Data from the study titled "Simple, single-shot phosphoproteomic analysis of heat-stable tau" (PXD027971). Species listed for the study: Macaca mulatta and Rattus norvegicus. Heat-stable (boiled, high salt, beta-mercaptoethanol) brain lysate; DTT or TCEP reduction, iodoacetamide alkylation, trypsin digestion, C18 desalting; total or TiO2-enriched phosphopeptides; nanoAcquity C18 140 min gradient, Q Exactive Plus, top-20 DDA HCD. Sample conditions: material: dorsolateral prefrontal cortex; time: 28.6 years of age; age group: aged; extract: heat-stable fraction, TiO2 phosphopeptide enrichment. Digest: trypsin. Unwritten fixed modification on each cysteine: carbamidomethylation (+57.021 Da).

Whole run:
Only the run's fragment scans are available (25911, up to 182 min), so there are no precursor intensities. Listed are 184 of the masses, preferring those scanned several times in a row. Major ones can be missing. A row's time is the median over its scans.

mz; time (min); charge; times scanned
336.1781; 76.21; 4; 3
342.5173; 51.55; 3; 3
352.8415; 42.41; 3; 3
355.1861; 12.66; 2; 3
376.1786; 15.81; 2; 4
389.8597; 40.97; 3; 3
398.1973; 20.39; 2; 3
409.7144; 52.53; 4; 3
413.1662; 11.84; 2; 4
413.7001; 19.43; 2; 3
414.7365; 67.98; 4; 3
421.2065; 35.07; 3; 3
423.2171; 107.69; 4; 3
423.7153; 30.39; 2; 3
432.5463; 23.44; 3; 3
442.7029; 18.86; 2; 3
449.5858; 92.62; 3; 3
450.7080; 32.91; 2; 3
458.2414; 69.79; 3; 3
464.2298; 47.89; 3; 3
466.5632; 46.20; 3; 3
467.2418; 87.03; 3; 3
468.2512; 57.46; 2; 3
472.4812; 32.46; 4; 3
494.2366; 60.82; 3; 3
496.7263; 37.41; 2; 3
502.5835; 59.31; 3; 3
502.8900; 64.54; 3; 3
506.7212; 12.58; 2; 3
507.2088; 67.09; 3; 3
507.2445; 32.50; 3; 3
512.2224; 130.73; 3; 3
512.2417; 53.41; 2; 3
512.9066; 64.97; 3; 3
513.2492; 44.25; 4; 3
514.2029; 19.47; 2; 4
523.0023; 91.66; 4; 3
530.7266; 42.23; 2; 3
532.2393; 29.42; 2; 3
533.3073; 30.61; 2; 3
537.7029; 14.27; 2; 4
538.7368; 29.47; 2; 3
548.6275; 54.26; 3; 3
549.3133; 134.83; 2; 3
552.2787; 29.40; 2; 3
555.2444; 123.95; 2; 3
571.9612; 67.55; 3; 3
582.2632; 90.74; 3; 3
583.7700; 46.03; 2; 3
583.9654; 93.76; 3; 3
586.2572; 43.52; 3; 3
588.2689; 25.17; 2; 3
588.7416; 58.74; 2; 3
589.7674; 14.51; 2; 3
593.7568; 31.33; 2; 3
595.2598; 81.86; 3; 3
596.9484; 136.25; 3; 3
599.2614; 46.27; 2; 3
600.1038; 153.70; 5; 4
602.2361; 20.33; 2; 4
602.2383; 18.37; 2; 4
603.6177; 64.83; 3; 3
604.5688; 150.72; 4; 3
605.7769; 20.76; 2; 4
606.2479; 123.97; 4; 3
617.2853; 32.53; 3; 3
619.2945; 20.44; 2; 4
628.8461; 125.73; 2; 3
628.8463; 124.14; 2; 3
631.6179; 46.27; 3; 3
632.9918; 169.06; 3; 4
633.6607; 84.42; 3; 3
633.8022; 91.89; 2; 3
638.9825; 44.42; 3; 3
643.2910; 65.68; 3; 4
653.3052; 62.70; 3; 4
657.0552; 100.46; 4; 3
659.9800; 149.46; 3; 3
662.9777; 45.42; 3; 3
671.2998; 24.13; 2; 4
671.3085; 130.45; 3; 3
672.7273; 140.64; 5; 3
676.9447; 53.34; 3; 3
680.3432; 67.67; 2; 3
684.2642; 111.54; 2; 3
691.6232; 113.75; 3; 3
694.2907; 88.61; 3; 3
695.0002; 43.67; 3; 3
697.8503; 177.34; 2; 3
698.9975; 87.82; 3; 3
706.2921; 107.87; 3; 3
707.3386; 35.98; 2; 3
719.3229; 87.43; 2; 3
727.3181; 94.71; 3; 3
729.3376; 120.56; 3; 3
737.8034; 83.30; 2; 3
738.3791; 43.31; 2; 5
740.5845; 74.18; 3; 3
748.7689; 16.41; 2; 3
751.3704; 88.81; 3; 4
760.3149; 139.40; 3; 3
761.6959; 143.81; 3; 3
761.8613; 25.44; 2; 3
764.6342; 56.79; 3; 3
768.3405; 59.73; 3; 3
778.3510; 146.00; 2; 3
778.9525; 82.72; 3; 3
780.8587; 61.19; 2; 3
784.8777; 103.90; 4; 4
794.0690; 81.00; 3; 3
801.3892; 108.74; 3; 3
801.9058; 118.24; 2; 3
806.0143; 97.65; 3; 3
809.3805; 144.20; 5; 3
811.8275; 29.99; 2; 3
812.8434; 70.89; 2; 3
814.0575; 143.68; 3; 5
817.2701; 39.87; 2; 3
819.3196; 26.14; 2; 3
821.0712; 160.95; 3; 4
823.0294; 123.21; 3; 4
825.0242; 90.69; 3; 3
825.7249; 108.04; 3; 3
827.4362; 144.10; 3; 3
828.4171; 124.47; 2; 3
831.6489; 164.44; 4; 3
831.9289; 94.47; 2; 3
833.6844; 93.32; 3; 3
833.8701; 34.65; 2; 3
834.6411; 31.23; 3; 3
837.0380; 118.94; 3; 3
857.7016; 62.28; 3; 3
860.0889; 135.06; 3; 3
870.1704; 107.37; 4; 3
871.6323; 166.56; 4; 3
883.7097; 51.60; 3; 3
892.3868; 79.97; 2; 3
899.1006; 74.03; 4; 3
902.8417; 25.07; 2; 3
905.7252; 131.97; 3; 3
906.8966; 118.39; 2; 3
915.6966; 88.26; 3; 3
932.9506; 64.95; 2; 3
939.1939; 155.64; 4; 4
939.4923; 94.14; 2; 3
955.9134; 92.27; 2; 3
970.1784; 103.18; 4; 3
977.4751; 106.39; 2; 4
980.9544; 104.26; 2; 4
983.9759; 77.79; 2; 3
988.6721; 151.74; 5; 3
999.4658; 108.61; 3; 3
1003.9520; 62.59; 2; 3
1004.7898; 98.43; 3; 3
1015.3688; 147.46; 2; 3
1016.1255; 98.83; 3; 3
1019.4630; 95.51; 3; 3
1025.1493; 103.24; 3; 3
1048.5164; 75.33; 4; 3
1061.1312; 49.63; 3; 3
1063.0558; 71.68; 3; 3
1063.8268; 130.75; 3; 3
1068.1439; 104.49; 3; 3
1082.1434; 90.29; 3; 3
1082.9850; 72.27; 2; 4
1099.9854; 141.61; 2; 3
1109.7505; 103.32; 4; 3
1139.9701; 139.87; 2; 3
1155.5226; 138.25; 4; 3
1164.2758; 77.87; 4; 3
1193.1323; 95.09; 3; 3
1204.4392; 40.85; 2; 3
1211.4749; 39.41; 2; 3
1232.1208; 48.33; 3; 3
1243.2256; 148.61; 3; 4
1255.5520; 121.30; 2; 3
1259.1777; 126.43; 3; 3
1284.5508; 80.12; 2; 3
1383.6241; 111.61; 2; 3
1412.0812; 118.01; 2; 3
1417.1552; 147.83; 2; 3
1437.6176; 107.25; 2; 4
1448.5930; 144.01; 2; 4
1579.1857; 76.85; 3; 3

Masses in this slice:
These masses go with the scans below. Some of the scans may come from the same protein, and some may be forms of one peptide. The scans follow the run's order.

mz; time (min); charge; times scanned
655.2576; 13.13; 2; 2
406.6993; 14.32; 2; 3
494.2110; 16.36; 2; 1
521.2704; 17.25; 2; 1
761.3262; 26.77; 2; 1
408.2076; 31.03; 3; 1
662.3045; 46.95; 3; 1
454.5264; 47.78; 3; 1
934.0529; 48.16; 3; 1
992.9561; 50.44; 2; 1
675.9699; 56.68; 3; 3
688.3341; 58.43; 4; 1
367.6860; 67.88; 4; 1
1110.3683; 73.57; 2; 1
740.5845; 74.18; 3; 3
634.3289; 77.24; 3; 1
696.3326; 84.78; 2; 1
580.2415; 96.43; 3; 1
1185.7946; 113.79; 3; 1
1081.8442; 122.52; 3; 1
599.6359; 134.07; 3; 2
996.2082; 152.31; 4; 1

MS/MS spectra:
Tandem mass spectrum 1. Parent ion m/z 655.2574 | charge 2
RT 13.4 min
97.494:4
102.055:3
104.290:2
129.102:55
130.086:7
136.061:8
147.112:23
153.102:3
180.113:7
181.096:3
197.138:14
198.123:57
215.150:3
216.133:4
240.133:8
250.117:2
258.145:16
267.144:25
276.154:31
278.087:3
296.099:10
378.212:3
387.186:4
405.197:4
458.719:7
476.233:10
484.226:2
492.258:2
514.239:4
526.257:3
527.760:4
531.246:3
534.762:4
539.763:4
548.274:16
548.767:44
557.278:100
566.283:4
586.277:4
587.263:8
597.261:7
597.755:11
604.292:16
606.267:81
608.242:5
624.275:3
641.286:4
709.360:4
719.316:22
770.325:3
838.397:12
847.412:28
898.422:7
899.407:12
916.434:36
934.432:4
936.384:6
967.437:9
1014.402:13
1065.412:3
Ranked matches:
  S(ph)KS(ph)KDQAEEK [confident]
Protein: Serine and arginine rich splicing factor 4 (SRSF4, A0A1D5RAN2)
What each peak is: 102.06 imm(E), 129.10 y1-H2O, 130.09 y1-NH3, 147.11 y1, 198.12 b2-H3PO4, 258.15 y2-H2O, 276.15 y2, 278.09 b2-H2O, 296.10 b2, 387.19 y3-H2O, 405.20 y3, 458.72 y8-H3PO4^2+, 476.23 y4, 586.28 y5-H2O, 587.26 y5-NH3, 604.29 y5, 606.27 precursor-H3PO4^2+, 608.24 b5-H3PO4, 719.32 y6, 847.41 y7, 916.43 y8-H3PO4, 936.38 b8-H3PO4, 1014.40 y8, 1065.41 b9-H3PO4

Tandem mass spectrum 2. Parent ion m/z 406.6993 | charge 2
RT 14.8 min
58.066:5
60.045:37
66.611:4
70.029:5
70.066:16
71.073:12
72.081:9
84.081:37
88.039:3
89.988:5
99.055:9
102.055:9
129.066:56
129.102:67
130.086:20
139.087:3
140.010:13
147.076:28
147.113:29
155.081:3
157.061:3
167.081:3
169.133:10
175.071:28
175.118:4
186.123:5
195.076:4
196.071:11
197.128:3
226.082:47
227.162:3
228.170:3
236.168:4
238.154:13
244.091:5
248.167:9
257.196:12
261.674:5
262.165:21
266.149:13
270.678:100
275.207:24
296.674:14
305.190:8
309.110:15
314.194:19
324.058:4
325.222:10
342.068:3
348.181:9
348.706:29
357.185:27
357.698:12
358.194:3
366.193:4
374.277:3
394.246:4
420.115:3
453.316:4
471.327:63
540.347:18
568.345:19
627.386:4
Ranked matches:
  SSS(ph)PVKK [confident]
Protein: Microtubule-associated protein 1B (EGK_16567, G7MU92) (or a close relative)
What each peak is: 60.05 a1, 70.07 imm(P), 72.08 imm(V), 84.08 imm(K-NH3), 129.10 y1-H2O, 130.09 y1-NH3, 147.08 a2, 147.11 y1, 157.06 b2-H2O, 169.13 PV-CO internal, 175.07 b2, 197.13 PV internal, 228.17 VK internal, 236.17 y4^2+, 244.09 b3-H3PO4, 257.20 y2-H2O, 270.68 y5-H3PO4^2+, 275.21 y2, 314.19 y6-H3PO4^2+, 324.06 b3-H2O, 325.22 PVK internal, 342.07 b3, 374.28 y3, 453.32 y4-H2O, 471.33 y4, 540.35 y5-H3PO4, 627.39 y6-H3PO4

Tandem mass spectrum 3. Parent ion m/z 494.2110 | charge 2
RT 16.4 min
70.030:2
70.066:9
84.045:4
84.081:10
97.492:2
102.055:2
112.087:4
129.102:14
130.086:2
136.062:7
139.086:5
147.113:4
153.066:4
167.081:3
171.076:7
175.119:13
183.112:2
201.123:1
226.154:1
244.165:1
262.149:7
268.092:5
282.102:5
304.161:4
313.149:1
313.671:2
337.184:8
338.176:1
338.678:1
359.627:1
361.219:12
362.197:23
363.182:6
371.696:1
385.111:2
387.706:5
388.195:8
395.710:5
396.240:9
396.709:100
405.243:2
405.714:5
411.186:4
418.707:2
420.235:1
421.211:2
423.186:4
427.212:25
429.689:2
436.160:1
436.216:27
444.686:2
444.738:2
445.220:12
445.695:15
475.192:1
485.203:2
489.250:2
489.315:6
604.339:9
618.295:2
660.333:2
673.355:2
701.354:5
Ranked matches:
  ESS(ph)DKVSR [probable]
Protein: Microtubule-associated protein 1B (EGK_16567, G7MU92)
What each peak is: 84.05 imm(E-H2O), 84.08 imm(K-NH3), 102.06 a1, 112.09 imm(R-NH3), 175.12 y1, 262.15 y2, 337.18 y6-H3PO4^2+, 361.22 y3, 429.69 y7^2+, 445.22 precursor-H3PO4^2+, 485.20 precursor-H2O^2+, 489.32 y4, 604.34 y5, 673.36 y6-H3PO4

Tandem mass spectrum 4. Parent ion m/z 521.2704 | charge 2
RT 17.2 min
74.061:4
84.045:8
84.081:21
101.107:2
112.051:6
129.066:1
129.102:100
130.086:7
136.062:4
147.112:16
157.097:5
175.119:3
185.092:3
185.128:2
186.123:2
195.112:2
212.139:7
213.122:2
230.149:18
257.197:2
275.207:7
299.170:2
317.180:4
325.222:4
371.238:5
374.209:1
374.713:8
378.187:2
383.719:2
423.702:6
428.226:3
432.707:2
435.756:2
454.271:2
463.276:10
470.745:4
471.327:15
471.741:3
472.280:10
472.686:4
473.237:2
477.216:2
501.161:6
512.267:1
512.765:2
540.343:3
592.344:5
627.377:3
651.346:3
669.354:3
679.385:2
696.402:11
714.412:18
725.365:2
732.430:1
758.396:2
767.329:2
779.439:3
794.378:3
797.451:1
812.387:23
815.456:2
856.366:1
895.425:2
Compared with scan 2, the neutral mass is about 229.14 Da heavier. Shared peaks include that scan's y1, y2 and y4.
Ranked matches:
  TKSSS(ph)PVKK [probable]
  TKSS(ph)SPVKK [unlikely]
Protein: Microtubule-associated protein 1B (EGK_16567, G7MU92)
What each peak is (first sequence): 74.06 a1, 84.08 imm(K-NH3), 101.11 imm(K), 129.10 y1-H2O, 130.09 y1-NH3, 147.11 y1, 212.14 b2-H2O, 213.12 b2-NH3, 230.15 b2, 257.20 y2-H2O, 275.21 y2, 299.17 b3-H2O, 317.18 b3, 325.22 PVK internal, 470.75 y8^2+, 471.33 y4, 472.28 precursor-H3PO4^2+, 473.24 b5-H3PO4, 512.27 precursor-H2O^2+, 540.34 y5-H3PO4, 627.38 y6-H3PO4, 669.35 b7-H3PO4, 714.41 y7-H3PO4, 767.33 b7, 794.38 y7-H2O, 797.45 b8-H3PO4, 812.39 y7, 895.43 b8

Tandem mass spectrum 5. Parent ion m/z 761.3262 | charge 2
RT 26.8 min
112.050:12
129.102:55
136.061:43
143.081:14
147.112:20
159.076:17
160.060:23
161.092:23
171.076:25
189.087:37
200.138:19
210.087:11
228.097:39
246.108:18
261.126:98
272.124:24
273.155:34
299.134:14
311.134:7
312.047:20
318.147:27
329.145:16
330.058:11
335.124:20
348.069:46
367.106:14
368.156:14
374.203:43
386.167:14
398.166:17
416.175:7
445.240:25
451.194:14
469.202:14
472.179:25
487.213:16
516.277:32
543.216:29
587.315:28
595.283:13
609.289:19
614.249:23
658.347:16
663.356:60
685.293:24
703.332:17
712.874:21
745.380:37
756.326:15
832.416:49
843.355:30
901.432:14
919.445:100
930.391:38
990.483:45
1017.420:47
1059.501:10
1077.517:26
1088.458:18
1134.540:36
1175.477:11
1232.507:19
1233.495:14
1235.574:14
Ranked matches:
  TSTGSASSSAAAATGS(ph)K [probable]
Protein: CAP-Gly domain containing linker protein 2 (CLIP2, I2CUS1)
What each peak is: 129.10 y1-H2O, 143.08 AA internal, 147.11 y1, 159.08 TG internal, 161.09 a2, 171.08 b2-H2O, 189.09 b2, 228.10 STG-H2O internal, 246.11 STG internal, 272.12 b3-H2O, 273.16 y3-H3PO4, 329.15 b4-H2O, 374.20 y4-H3PO4, 416.18 b5-H2O, 445.24 y5-H3PO4, 472.18 y4, 487.21 b6-H2O, 516.28 y6-H3PO4, 543.22 y5, 587.32 y7-H3PO4, 614.25 y6, 658.35 y8-H3PO4, 685.29 y7, 745.38 y9-H3PO4, 756.33 y8, 832.42 y10-H3PO4, 843.36 y9, 919.45 y11-H3PO4, 930.39 y10, 990.48 y12-H3PO4, 1017.42 y11, 1077.52 y13-H3PO4, 1088.46 y12, 1134.54 y14-H3PO4, 1232.51 y14, 1235.57 y15-H3PO4

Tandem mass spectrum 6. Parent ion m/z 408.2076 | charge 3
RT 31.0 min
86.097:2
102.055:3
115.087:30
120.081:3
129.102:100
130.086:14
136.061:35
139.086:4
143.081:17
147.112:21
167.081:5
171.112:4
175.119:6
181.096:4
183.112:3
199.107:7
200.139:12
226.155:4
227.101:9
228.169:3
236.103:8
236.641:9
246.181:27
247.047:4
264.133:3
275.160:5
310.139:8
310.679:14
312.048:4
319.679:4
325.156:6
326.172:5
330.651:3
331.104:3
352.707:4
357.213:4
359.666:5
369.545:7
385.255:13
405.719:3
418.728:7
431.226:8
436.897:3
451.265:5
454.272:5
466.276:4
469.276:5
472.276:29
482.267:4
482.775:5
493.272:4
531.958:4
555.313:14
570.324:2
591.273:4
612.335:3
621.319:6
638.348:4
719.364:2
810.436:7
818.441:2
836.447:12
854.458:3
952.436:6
Ranked matches:
  AAKPTTT(ph)PEVK [confident]
Protein: Microtubule-associated protein 1B (EGK_16567, G7MU92)
What each peak is: 102.06 imm(E), 115.09 a2, 129.10 y1-H2O, 130.09 y1-NH3, 143.08 b2, 147.11 y1, 228.17 y2-H2O, 236.64 y4^2+, 246.18 y2, 326.17 PEV internal, 357.21 y3-H2O, 451.27 b5-H2O, 469.28 b5, 472.28 y4, 555.31 y5-H3PO4, 570.32 b6, 854.46 y8-H3PO4, 952.44 y8

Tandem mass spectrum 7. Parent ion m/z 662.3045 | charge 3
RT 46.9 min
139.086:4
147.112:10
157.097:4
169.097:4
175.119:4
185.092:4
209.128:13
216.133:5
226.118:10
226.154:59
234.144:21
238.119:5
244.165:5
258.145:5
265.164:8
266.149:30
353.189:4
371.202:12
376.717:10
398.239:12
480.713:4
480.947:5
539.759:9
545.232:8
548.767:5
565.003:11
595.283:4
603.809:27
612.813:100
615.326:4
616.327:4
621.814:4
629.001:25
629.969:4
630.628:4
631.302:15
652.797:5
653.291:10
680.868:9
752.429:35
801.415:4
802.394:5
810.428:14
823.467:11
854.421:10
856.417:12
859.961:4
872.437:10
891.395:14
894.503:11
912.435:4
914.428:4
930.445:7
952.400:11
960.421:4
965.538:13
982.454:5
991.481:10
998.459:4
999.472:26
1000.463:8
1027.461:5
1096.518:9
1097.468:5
Ranked matches:
  (pyro)-QSSGPSSS(ph)PAAAAAPEKPGPK [likely]
  (pyro)-QSSGPSS(ph)SPAAAAAPEKPGPK [unlikely]
Protein: CAP-Gly domain containing linker protein 2 (CLIP2, I2CUS1)
What each peak is (first sequence): 147.11 y1, 226.15 y2-H2O, 244.17 y2, 376.72 y7^2+, 398.24 y4, 680.87 y15-H3PO4^2+, 752.43 y7, 801.42 y18-H3PO4^2+, 823.47 y8, 894.50 y9, 965.54 y10

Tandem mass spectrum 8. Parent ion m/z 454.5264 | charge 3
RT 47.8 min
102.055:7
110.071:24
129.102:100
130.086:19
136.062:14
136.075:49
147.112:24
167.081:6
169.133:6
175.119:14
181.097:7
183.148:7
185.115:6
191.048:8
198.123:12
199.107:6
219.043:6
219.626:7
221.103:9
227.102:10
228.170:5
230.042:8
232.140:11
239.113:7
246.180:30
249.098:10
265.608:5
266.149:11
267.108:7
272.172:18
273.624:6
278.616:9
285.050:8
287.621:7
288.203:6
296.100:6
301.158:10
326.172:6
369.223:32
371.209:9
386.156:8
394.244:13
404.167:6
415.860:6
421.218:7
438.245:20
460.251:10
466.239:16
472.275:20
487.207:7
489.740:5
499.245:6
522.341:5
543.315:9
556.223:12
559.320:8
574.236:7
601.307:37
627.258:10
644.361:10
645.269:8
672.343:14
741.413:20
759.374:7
Ranked matches:
  EHHTSAYS(ph)PPR [confident]
Protein: Abscission/NoCut checkpoint regulator (ZFYVE19, A0A1D5QII7)
What each peak is: 102.06 a1, 110.07 imm(H), 136.08 imm(Y), 175.12 y1, 185.12 y3^2+, 219.63 y4-H3PO4^2+, 239.11 a2, 249.10 b2-H2O, 267.11 b2, 272.17 y2, 287.62 b5-H2O^2+, 301.16 y5-H3PO4^2+, 369.22 y3, 386.16 b3-H2O, 404.17 b3, 438.25 y4-H3PO4, 487.21 b4-H2O, 499.25 y9-H3PO4^2+, 574.24 b5-H2O, 601.31 y5-H3PO4, 645.27 b6-H2O, 672.34 y6-H3PO4, 759.37 y7-H3PO4

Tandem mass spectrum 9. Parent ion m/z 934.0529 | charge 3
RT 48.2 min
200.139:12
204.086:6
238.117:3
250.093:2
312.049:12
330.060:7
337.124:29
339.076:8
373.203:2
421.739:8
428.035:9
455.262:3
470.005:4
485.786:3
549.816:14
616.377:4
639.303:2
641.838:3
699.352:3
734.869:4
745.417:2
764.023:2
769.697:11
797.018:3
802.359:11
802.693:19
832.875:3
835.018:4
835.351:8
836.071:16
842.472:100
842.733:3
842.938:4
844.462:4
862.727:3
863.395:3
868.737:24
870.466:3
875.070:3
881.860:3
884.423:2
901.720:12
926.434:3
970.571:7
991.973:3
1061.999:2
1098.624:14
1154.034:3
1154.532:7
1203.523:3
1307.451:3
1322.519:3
Ranked matches:
  KAPSAS(ph)DS(ph)DSKADS(ph)DGAKPETVAVAR [possible]
  KAPSAS(ph)DSDS(ph)KADS(ph)DGAKPETVAVAR [unlikely]
  KAPSASDS(ph)DS(ph)KADS(ph)DGAKPETVAVAR [unlikely]
Protein: Hepatoma-derived growth factor-related protein 2 (HDGFRP2, I0FH21), if the peptide is right
What each peak is (first sequence): 200.14 b2, 421.74 y8^2+, 455.26 b5, 485.79 y9^2+, 549.82 y11^2+, 616.38 y6, 639.30 b7-H3PO4, 641.84 y13-H3PO4^2+, 699.35 y14-H3PO4^2+, 734.87 y15-H3PO4^2+, 745.42 y7, 842.47 y8, 970.57 y9, 1098.62 y11, 1322.52 b13-H3PO4

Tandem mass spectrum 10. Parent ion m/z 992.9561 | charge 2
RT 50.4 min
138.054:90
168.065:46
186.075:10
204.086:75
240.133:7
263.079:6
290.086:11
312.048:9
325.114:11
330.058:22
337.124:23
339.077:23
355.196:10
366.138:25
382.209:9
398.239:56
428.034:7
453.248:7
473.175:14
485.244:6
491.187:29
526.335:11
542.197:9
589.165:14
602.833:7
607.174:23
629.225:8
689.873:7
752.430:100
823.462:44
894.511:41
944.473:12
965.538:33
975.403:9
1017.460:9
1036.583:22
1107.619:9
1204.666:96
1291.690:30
Ranked matches:
  (pyro)-QSS(ph)GPSSSPAAAAAPEKPGPK [unlikely]
  (pyro)-QS(ph)SGPSSSPAAAAAPEKPGPK [unlikely]
  (pyro)-QSSGPS(ph)SSPAAAAAPEKPGPK [unlikely]
Protein: CAP-Gly domain containing linker protein 2 (CLIP2, I2CUS1)
What each peak is (first sequence): 240.13 PAA internal, 325.11 b4-H3PO4, 355.20 PEK internal, 382.21 PAAAA internal, 398.24 y4, 453.25 PAAAAA internal, 526.34 y5, 589.17 b6-H2O, 602.83 y13^2+, 607.17 b6, 689.87 y15^2+, 752.43 y7, 823.46 y8, 894.51 y9, 965.54 y10, 1036.58 y11, 1107.62 y12, 1204.67 y13, 1291.69 y14

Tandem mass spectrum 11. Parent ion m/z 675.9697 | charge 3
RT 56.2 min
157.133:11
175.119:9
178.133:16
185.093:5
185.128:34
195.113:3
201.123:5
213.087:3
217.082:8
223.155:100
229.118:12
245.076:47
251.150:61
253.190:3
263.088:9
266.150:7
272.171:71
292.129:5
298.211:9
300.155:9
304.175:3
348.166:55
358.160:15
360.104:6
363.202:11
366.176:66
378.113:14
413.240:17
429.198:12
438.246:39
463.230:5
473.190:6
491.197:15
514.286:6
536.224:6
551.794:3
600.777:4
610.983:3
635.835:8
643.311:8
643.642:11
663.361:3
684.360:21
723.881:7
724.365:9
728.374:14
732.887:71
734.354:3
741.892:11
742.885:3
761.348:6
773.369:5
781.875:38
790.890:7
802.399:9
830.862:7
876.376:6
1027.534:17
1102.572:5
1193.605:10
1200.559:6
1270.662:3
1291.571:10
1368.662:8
Ranked matches:
  HIDPPPAPVQDRS(ph)PS(ph)PR [confident]
Protein: Microtubule-associated protein 1B (EGK_16567, G7MU92)
What each peak is: 175.12 y1, 185.09 DP-CO internal, 195.11 PP internal, 201.12 ID-CO internal, 213.09 DP internal, 223.16 a2, 229.12 ID internal, 251.15 b2, 266.15 PPA internal, 272.17 y2, 348.17 b3-H2O, 363.20 PPPA internal, 366.18 b3, 438.25 y4-H3PO4, 463.23 b4, 536.22 y4, 600.78 y10-H3PO4^2+, 643.31 precursor-H3PO4^3+, 643.64 precursor-H3PO4^3+ isotope, 728.37 b7, 761.35 y6-H3PO4, 781.88 y14-H3PO4^2+, 830.86 y14^2+, 876.38 y7-H3PO4, 1200.56 y10-H3PO4

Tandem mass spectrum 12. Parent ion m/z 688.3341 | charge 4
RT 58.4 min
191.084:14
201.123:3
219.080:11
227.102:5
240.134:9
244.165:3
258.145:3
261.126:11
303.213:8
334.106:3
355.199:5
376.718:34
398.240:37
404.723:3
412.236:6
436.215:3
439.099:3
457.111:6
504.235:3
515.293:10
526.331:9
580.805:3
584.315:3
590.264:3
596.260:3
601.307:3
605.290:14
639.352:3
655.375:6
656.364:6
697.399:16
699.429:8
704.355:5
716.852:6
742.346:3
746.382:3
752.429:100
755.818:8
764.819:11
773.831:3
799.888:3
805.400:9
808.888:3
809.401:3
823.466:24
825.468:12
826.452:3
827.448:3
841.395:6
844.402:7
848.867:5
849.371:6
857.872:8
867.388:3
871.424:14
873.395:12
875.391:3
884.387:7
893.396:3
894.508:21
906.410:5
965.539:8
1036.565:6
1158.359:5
Ranked matches:
  EGSPLHKQSSGPSSS(ph)PAAAAAPEKPGPK [unlikely]
  EGS(ph)PLHKQSSGPSSSPAAAAAPEKPGPK [unlikely]
  EGSPLHKQSSGPSS(ph)SPAAAAAPEKPGPK [unlikely]
  EGSPLHKQSSGPS(ph)SSPAAAAAPEKPGPK [unlikely]
Protein: CAP-Gly domain containing linker protein 2 (CLIP2, I2CUS1), if the peptide is right
What each peak is (first sequence): 227.10 PE internal, 240.13 PAA internal, 244.17 y2, 258.15 EK internal, 355.20 PEK internal, 376.72 y7^2+, 398.24 y4, 412.24 y8^2+, 526.33 y5, 655.38 y6, 752.43 y7, 764.82 b15-H2O^2+, 773.83 b15^2+, 808.89 b17-H3PO4^2+, 823.47 y8, 841.40 y18-H2O^2+, 844.40 b18-H3PO4^2+, 848.87 b17-H2O^2+, 849.37 b17-NH3^2+, 857.87 b17^2+, 884.39 b18-H2O^2+, 893.40 b18^2+, 894.51 y9, 965.54 y10, 1036.57 y11

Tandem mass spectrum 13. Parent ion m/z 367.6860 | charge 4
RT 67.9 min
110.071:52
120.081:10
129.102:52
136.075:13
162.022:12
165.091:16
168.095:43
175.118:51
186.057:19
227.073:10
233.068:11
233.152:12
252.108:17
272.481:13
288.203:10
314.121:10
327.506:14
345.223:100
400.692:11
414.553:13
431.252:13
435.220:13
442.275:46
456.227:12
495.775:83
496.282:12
Ranked matches:
  KGGHERPPS(ph)PGLR [confident]
Protein: Pleckstrin homology-like domain family B member 1 (PHLDB1, A0A1D5Q863)
What each peak is: 110.07 imm(H), 175.12 y1, 252.11 GGH internal, 288.20 y2, 345.22 y3, 431.25 y8-H3PO4^2+, 442.28 y4, 495.78 y9-H3PO4^2+

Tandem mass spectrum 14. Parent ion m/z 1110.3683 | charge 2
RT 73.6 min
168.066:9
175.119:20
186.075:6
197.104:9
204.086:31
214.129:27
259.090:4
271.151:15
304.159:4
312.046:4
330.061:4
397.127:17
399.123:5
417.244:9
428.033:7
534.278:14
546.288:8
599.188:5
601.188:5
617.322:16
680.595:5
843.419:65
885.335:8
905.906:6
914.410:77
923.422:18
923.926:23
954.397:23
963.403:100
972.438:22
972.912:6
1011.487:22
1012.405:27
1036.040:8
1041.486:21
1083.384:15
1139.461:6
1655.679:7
Ranked matches:
  GRGPPS(ph)S(ph)S(ph)DS(ph)EPEAELER [confident]
Protein: Hepatoma-derived growth factor-related protein 2 (HDGFRP2, I0FH21)
What each peak is: 175.12 y1, 197.10 b2-NH3, 214.13 b2, 271.15 b3, 304.16 y2, 417.24 y3, 534.28 b6-H3PO4, 546.29 y4, 617.32 y5, 843.42 y7, 1041.49 y9-H3PO4, 1139.46 y9

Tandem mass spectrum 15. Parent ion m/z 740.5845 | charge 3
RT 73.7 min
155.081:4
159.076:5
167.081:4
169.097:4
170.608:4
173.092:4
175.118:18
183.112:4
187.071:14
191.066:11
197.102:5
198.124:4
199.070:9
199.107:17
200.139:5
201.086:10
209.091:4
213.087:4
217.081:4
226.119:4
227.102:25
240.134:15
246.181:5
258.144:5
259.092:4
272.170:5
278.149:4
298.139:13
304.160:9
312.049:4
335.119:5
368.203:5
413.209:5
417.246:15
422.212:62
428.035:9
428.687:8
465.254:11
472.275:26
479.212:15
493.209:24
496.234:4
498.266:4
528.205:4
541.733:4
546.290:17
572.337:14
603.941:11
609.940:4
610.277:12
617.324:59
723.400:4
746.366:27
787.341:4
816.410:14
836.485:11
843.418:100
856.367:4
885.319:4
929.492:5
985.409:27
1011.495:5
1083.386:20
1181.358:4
The same neutral mass as scan 14, in a different charge state and at about the same time. Recurring here: that scan's y1, y2, y3, y4, y5 and y7.
Ranked matches:
  GRGPPS(ph)S(ph)S(ph)DS(ph)EPEAELER [probable]
Protein: Hepatoma-derived growth factor-related protein 2 (HDGFRP2, I0FH21)
What each peak is: 155.08 GP internal, 173.09 EA-CO internal, 175.12 y1, 197.10 b2-NH3, 199.11 EP-CO internal, 201.09 EA internal, 209.09 EP-H2O internal, 227.10 EP internal, 298.14 PEA internal, 304.16 y2, 368.20 b4, 413.21 y7-H2O^2+, 417.25 y3, 422.21 y7^2+, 465.25 b5, 546.29 y4, 617.32 y5, 746.37 y6, 843.42 y7

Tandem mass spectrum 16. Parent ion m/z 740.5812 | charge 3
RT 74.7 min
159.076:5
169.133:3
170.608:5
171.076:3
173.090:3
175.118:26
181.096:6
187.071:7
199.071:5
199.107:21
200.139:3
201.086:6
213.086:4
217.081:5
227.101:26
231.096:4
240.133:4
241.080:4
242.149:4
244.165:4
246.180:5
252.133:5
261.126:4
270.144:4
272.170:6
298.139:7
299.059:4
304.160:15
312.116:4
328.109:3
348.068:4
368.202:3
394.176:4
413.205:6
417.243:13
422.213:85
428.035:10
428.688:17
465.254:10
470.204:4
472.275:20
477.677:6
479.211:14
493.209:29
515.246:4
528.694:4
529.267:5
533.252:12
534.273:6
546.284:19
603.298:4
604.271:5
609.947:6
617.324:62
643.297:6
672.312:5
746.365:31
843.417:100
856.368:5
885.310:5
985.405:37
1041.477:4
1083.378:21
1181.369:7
The same neutral mass as scan 14, in a different charge state. The peaks in common include scan 14's y1, y2, y3, y4, y5 and y7.
Ranked matches:
  GRGPPS(ph)S(ph)S(ph)DS(ph)EPEAELER [confident]
Protein: Hepatoma-derived growth factor-related protein 2 (HDGFRP2, I0FH21)
What each peak is: 173.09 EA-CO internal, 175.12 y1, 199.11 EP-CO internal, 201.09 EA internal, 227.10 EP internal, 252.13 GPP internal, 298.14 PEA internal, 304.16 y2, 368.20 b4, 413.21 y7-H2O^2+, 417.24 y3, 422.21 y7^2+, 465.25 b5, 534.27 b6-H3PO4, 546.28 y4, 617.32 y5, 746.37 y6, 843.42 y7, 1041.48 y9-H3PO4

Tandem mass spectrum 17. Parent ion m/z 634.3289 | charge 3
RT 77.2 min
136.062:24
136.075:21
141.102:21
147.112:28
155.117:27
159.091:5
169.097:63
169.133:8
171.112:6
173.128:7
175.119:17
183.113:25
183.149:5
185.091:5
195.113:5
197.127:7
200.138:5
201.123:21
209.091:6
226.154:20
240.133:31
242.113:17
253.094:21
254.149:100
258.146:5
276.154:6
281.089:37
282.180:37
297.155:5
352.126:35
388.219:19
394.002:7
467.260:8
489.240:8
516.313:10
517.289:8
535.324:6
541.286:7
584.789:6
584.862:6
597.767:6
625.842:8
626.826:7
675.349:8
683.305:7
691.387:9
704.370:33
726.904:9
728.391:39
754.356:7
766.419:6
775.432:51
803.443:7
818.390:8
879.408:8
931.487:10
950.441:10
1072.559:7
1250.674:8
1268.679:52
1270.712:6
Ranked matches:
  S(ph)LAPALPVESKPDKPSGK [confident]
Protein: Calpastatin (CAST, A0A1D5QBH0)
What each peak is: 141.10 AP-CO internal, 147.11 y1, 169.10 AP internal, 169.13 PV-CO internal, 183.11 b2-H3PO4, 185.09 PS internal, 197.13 PV internal, 226.15 KP internal, 240.13 APA internal, 242.11 PSG internal, 253.09 a2, 254.15 b3-H3PO4, 281.09 b2, 282.18 LAP internal, 352.13 b3, 388.22 y4, 516.31 y5, 517.29 y15^3+, 535.32 b6-H3PO4, 625.84 y12-H2O^2+, 691.39 y13^2+, 726.90 y14^2+, 728.39 y7, 766.42 y15-H2O^2+, 775.43 y15^2+, 1072.56 y10, 1250.67 y12-H2O, 1268.68 y12

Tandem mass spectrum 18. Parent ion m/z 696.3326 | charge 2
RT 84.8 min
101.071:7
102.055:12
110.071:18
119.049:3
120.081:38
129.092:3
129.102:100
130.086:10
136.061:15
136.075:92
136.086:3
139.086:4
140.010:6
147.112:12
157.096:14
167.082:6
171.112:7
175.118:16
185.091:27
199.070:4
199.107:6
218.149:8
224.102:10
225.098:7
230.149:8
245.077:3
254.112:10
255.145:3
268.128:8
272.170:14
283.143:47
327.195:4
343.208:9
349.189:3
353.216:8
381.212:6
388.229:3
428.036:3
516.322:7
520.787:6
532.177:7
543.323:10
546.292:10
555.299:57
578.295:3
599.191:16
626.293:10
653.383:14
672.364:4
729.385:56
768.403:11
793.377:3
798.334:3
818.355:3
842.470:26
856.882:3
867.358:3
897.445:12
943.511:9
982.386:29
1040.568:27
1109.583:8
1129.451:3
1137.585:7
Ranked matches:
  SPS(ph)PTLGESLAPR [confident]
Protein: Pleckstrin homology-like domain family B member 1 (PHLDB1, A0A1D5Q863)
What each peak is: 102.06 imm(E), 157.10 a2, 167.08 b2-H2O, 175.12 y1, 185.09 b2, 254.11 b3-H3PO4, 255.15 y2-NH3, 272.17 y2, 343.21 y3, 520.79 y10^2+, 532.18 b5-H2O, 543.32 y5, 555.30 y11-H3PO4^2+, 672.36 y6, 729.39 y7, 842.47 y8, 943.51 y9, 1040.57 y10, 1109.58 y11-H3PO4

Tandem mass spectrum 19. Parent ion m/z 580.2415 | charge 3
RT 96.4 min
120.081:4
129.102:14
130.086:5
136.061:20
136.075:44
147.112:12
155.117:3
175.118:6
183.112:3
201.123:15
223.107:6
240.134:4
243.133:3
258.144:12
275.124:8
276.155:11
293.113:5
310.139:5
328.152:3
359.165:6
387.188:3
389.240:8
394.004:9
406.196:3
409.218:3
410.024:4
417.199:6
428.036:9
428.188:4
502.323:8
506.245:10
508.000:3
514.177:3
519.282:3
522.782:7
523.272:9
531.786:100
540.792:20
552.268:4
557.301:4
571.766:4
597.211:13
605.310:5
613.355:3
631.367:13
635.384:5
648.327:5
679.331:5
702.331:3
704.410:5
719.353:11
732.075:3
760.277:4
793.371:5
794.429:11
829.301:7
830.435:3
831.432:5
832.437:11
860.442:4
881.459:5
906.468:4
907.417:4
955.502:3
Ranked matches:
  T(ph)PEDGDYSYEIIEK [confident]
Protein: Microtubule-associated protein 1B (EGK_16567, G7MU92)
What each peak is: 129.10 y1-H2O, 130.09 y1-NH3, 136.08 imm(Y), 147.11 y1, 258.14 y2-H2O, 276.16 y2, 310.14 b3-H3PO4, 389.24 y3, 406.20 YEI internal, 502.32 y4, 514.18 PEDGD internal, 519.28 YEII internal, 571.77 y9-NH3^2+, 597.21 b6-H3PO4, 613.36 y5-H2O, 631.37 y5, 760.28 b7-H3PO4, 794.43 y6, 881.46 y7

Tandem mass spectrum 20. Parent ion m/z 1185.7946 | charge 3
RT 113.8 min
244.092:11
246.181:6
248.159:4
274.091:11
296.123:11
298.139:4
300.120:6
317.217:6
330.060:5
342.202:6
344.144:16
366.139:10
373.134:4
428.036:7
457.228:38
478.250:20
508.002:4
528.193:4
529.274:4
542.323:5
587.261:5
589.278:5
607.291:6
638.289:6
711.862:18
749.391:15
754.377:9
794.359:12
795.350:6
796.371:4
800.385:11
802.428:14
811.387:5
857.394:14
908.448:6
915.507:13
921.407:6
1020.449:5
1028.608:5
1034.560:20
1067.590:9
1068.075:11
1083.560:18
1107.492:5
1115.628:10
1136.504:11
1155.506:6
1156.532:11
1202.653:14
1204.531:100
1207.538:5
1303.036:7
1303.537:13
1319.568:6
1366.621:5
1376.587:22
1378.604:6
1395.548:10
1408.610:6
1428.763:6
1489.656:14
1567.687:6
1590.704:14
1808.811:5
Ranked matches:
  LLDDIS(ph)NGYDDS(ph)EDGGHTLGDPSYSYETTEK with an M+2 precursor [possible]
  LLDDIS(ph)N(deam)GY(ph)DDSEDGGHTLGDPSYSYETTEK with an M+1 precursor [unlikely]
  LLDDISNGY(ph)DDS(ph)EDGGHTLGDPSYSYETTEK with an M+2 precursor [unlikely]
  LLDDIS(ph)NGY(ph)DDSEDGGHTLGDPSYSYETTEK with an M+2 precursor [unlikely]
Protein: Microtubule-associated protein 1B (EGK_16567, G7MU92)
What each peak is (first sequence): 300.12 DPS internal, 342.20 b3, 344.14 LDD internal, 457.23 b4, 478.25 y4, 589.28 y5-H2O, 607.29 y5, 857.39 y7, 921.41 y17^2+, 1020.45 y8, 1107.49 y9, 1204.53 y10, 1303.04 y24-H3PO4^2+, 1303.54 y24-H3PO4^2+ isotope, 1319.57 y11, 1376.59 y12, 1489.66 y13, 1590.70 y14

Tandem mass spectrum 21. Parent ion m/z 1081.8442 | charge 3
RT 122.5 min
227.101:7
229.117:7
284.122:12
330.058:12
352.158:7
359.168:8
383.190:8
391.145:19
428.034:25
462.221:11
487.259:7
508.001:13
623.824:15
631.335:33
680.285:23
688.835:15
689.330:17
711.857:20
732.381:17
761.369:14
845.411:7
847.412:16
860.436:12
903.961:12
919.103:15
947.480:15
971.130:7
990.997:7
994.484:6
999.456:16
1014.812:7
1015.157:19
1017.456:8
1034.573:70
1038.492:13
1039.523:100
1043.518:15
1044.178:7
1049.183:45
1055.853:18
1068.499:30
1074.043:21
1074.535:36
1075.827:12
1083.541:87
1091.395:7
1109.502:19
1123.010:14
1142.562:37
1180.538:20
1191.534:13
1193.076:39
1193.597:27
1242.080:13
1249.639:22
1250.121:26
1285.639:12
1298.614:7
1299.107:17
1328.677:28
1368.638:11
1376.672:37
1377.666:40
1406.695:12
Ranked matches:
  MAMGVSALTHS(ph)PSSSSISSVSSVASSVGGRPSR [probable]
Protein: CAP-Gly domain containing linker protein 2 (CLIP2, I2CUS1)
What each peak is: 391.15 b4, 487.26 y10^2+, 623.82 y13^2+, 761.37 b8, 860.44 y18^2+, 903.96 y19^2+, 947.48 y20^2+, 991.00 y21^2+, 999.46 b10, 1039.52 y22^2+, 1049.18 precursor-H3PO4^3+, 1068.50 b11-H3PO4, 1074.04 y23-H3PO4^2+, 1075.83 precursor-H2O^3+, 1123.01 y23^2+, 1142.56 y24-H3PO4^2+, 1191.53 y24^2+, 1193.08 y25-H3PO4^2+, 1242.08 y25^2+, 1249.64 y26-H3PO4^2+, 1298.61 y26^2+, 1299.11 y26^2+ isotope, 1328.68 y14-NH3, 1368.64 y28-H2O^2+, 1377.67 y28^2+, 1406.70 y30-H3PO4^2+

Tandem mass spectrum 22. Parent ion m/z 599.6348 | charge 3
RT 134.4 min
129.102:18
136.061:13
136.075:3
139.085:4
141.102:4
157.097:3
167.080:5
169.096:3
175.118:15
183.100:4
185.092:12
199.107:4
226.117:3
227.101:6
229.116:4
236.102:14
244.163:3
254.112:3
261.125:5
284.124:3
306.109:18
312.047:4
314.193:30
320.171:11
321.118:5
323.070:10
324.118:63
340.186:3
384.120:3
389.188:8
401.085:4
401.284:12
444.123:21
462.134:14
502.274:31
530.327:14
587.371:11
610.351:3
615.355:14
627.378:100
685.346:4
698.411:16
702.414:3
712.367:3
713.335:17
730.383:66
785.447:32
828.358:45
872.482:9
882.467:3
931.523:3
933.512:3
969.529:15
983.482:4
Ranked matches:
  RYS(ph)LIDPSSAPELLR [confident]
Protein: CAP-Gly domain containing linker protein 2 (CLIP2, I2CUS1)
What each peak is: 136.08 imm(Y), 141.10 AP-CO internal, 157.10 PS-CO internal, 167.08 PS-H2O internal, 169.10 AP internal, 175.12 y1, 185.09 PS internal, 199.11 PE-CO internal, 227.10 PE internal, 229.12 ID internal, 314.19 y5^2+, 320.17 b2, 340.19 PEL internal, 389.19 b3-H3PO4, 401.28 y3, 502.27 b4-H3PO4, 530.33 y4, 610.35 y5-NH3, 615.36 b5-H3PO4, 627.38 y5, 698.41 y6, 713.34 b5, 730.38 b6-H3PO4, 785.45 y7, 828.36 b6, 872.48 y8, 969.53 y9

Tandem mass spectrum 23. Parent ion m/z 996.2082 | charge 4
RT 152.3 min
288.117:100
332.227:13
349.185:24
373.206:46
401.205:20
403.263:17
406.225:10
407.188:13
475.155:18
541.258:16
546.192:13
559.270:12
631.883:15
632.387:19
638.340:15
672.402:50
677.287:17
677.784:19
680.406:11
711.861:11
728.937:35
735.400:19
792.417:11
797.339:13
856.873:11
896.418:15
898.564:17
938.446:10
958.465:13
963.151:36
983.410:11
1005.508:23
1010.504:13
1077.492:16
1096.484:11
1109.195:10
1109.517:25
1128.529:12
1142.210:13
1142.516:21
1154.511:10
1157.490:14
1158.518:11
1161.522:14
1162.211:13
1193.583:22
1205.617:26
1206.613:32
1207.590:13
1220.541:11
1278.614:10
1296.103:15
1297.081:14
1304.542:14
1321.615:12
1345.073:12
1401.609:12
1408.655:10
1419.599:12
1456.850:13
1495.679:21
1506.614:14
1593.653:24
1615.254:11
Ranked matches:
  TEGITGPPPDSLKPMGPDDAIDALSSDFTCGS(ph)PTAAGKK [probable]
Protein: Calpastatin (CAST, A0A1D5QBH0)
What each peak is: 288.12 b3, 332.23 y3, 349.19 GPPP internal, 373.21 a4, 401.21 b4, 403.26 y4, 407.19 PPPD internal, 541.26 b6-H2O, 559.27 b6, 638.34 b13-H2O^2+, 672.40 y7, 797.34 y15^2+, 896.42 y9, 958.47 y10-H3PO4, 1096.48 y21^2+, 1109.52 y32^3+, 1157.49 y11, 1206.61 y12-H3PO4, 1296.10 y26-H3PO4^2+, 1321.62 y13-H3PO4, 1345.07 y26^2+, 1401.61 y13-H2O, 1408.66 y14-H3PO4, 1419.60 y13, 1495.68 y15-H3PO4, 1506.61 y14, 1593.65 y15, 1615.25 y31^2+

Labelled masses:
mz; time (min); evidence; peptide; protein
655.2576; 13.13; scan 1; S(ph)KS(ph)KDQAEEK; SRSF4
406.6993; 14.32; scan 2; SSS(ph)PVKK; Microtubule-associated protein 1B (G7MU92) (or a close relative)
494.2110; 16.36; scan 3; ESS(ph)DKVSR; Microtubule-associated protein 1B (G7MU92)
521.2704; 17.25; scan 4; TKSSS(ph)PVKK (site uncertain); Microtubule-associated protein 1B (G7MU92)
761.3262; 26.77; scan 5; TSTGSASSSAAAATGS(ph)K; CLIP2
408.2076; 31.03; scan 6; AAKPTTT(ph)PEVK; Microtubule-associated protein 1B (G7MU92)
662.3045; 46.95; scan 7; (pyro)-QSSGPSSS(ph)PAAAAAPEKPGPK (site uncertain); CLIP2
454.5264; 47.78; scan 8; EHHTSAYS(ph)PPR; ZFYVE19
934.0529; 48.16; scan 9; KAPSAS(ph)DS(ph)DSKADS(ph)DGAKPETVAVAR (only a guess); HDGFRP2, if the peptide is right
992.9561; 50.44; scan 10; (pyro)-QSS(ph)GPSSSPAAAAAPEKPGPK (site uncertain); CLIP2
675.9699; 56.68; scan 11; HIDPPPAPVQDRS(ph)PS(ph)PR; Microtubule-associated protein 1B (G7MU92)
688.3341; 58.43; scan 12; EGSPLHKQSSGPSSS(ph)PAAAAAPEKPGPK (only a guess); CLIP2, if the peptide is right
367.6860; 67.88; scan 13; KGGHERPPS(ph)PGLR; PHLDB1
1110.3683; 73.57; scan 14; GRGPPS(ph)S(ph)S(ph)DS(ph)EPEAELER; HDGFRP2
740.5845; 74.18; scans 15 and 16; GRGPPS(ph)S(ph)S(ph)DS(ph)EPEAELER; HDGFRP2
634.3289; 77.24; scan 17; S(ph)LAPALPVESKPDKPSGK; CAST
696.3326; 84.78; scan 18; SPS(ph)PTLGESLAPR; PHLDB1
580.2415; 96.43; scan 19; T(ph)PEDGDYSYEIIEK; Microtubule-associated protein 1B (G7MU92)
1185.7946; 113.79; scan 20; LLDDIS(ph)NGYDDS(ph)EDGGHTLGDPSYSYETTEK with an M+2 precursor (modification uncertain); Microtubule-associated protein 1B (G7MU92)
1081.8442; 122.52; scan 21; MAMGVSALTHS(ph)PSSSSISSVSSVASSVGGRPSR; CLIP2
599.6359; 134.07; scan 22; RYS(ph)LIDPSSAPELLR; CLIP2
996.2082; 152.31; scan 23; TEGITGPPPDSLKPMGPDDAIDALSSDFTCGS(ph)PTAAGKK; CAST

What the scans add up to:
- Scans 2, 3, 4, 6, 11, 19 and 20: 7 peptides of Microtubule-associated protein 1B (EGK_16567, G7MU92). These scans cover residues 1932-1945, 1983-2013, 2197-2213, 2252-2260, 2279-2286 and 2299-2309 of its 2468 residues. 1 of the peptides could also come from a close relative.
- Scans 5, 7, 10, 21 and 22: 4 peptides of CAP-Gly domain containing linker protein 2 (CLIP2, I2CUS1). These scans cover residues 23-39, 47-67, 304-336 and 971-985 of its 1046 residues. Scan 12 may belong here too.
- Scans 13 and 18: 2 peptides of Pleckstrin homology-like domain family B member 1 (PHLDB1, A0A1D5Q863). These scans cover residues 282-294 and 484-496 of its 1480 residues.
- Scans 17 and 23: 2 peptides of Calpastatin (CAST, A0A1D5QBH0). These scans cover residues 201-218 and 280-318 of its 781 residues.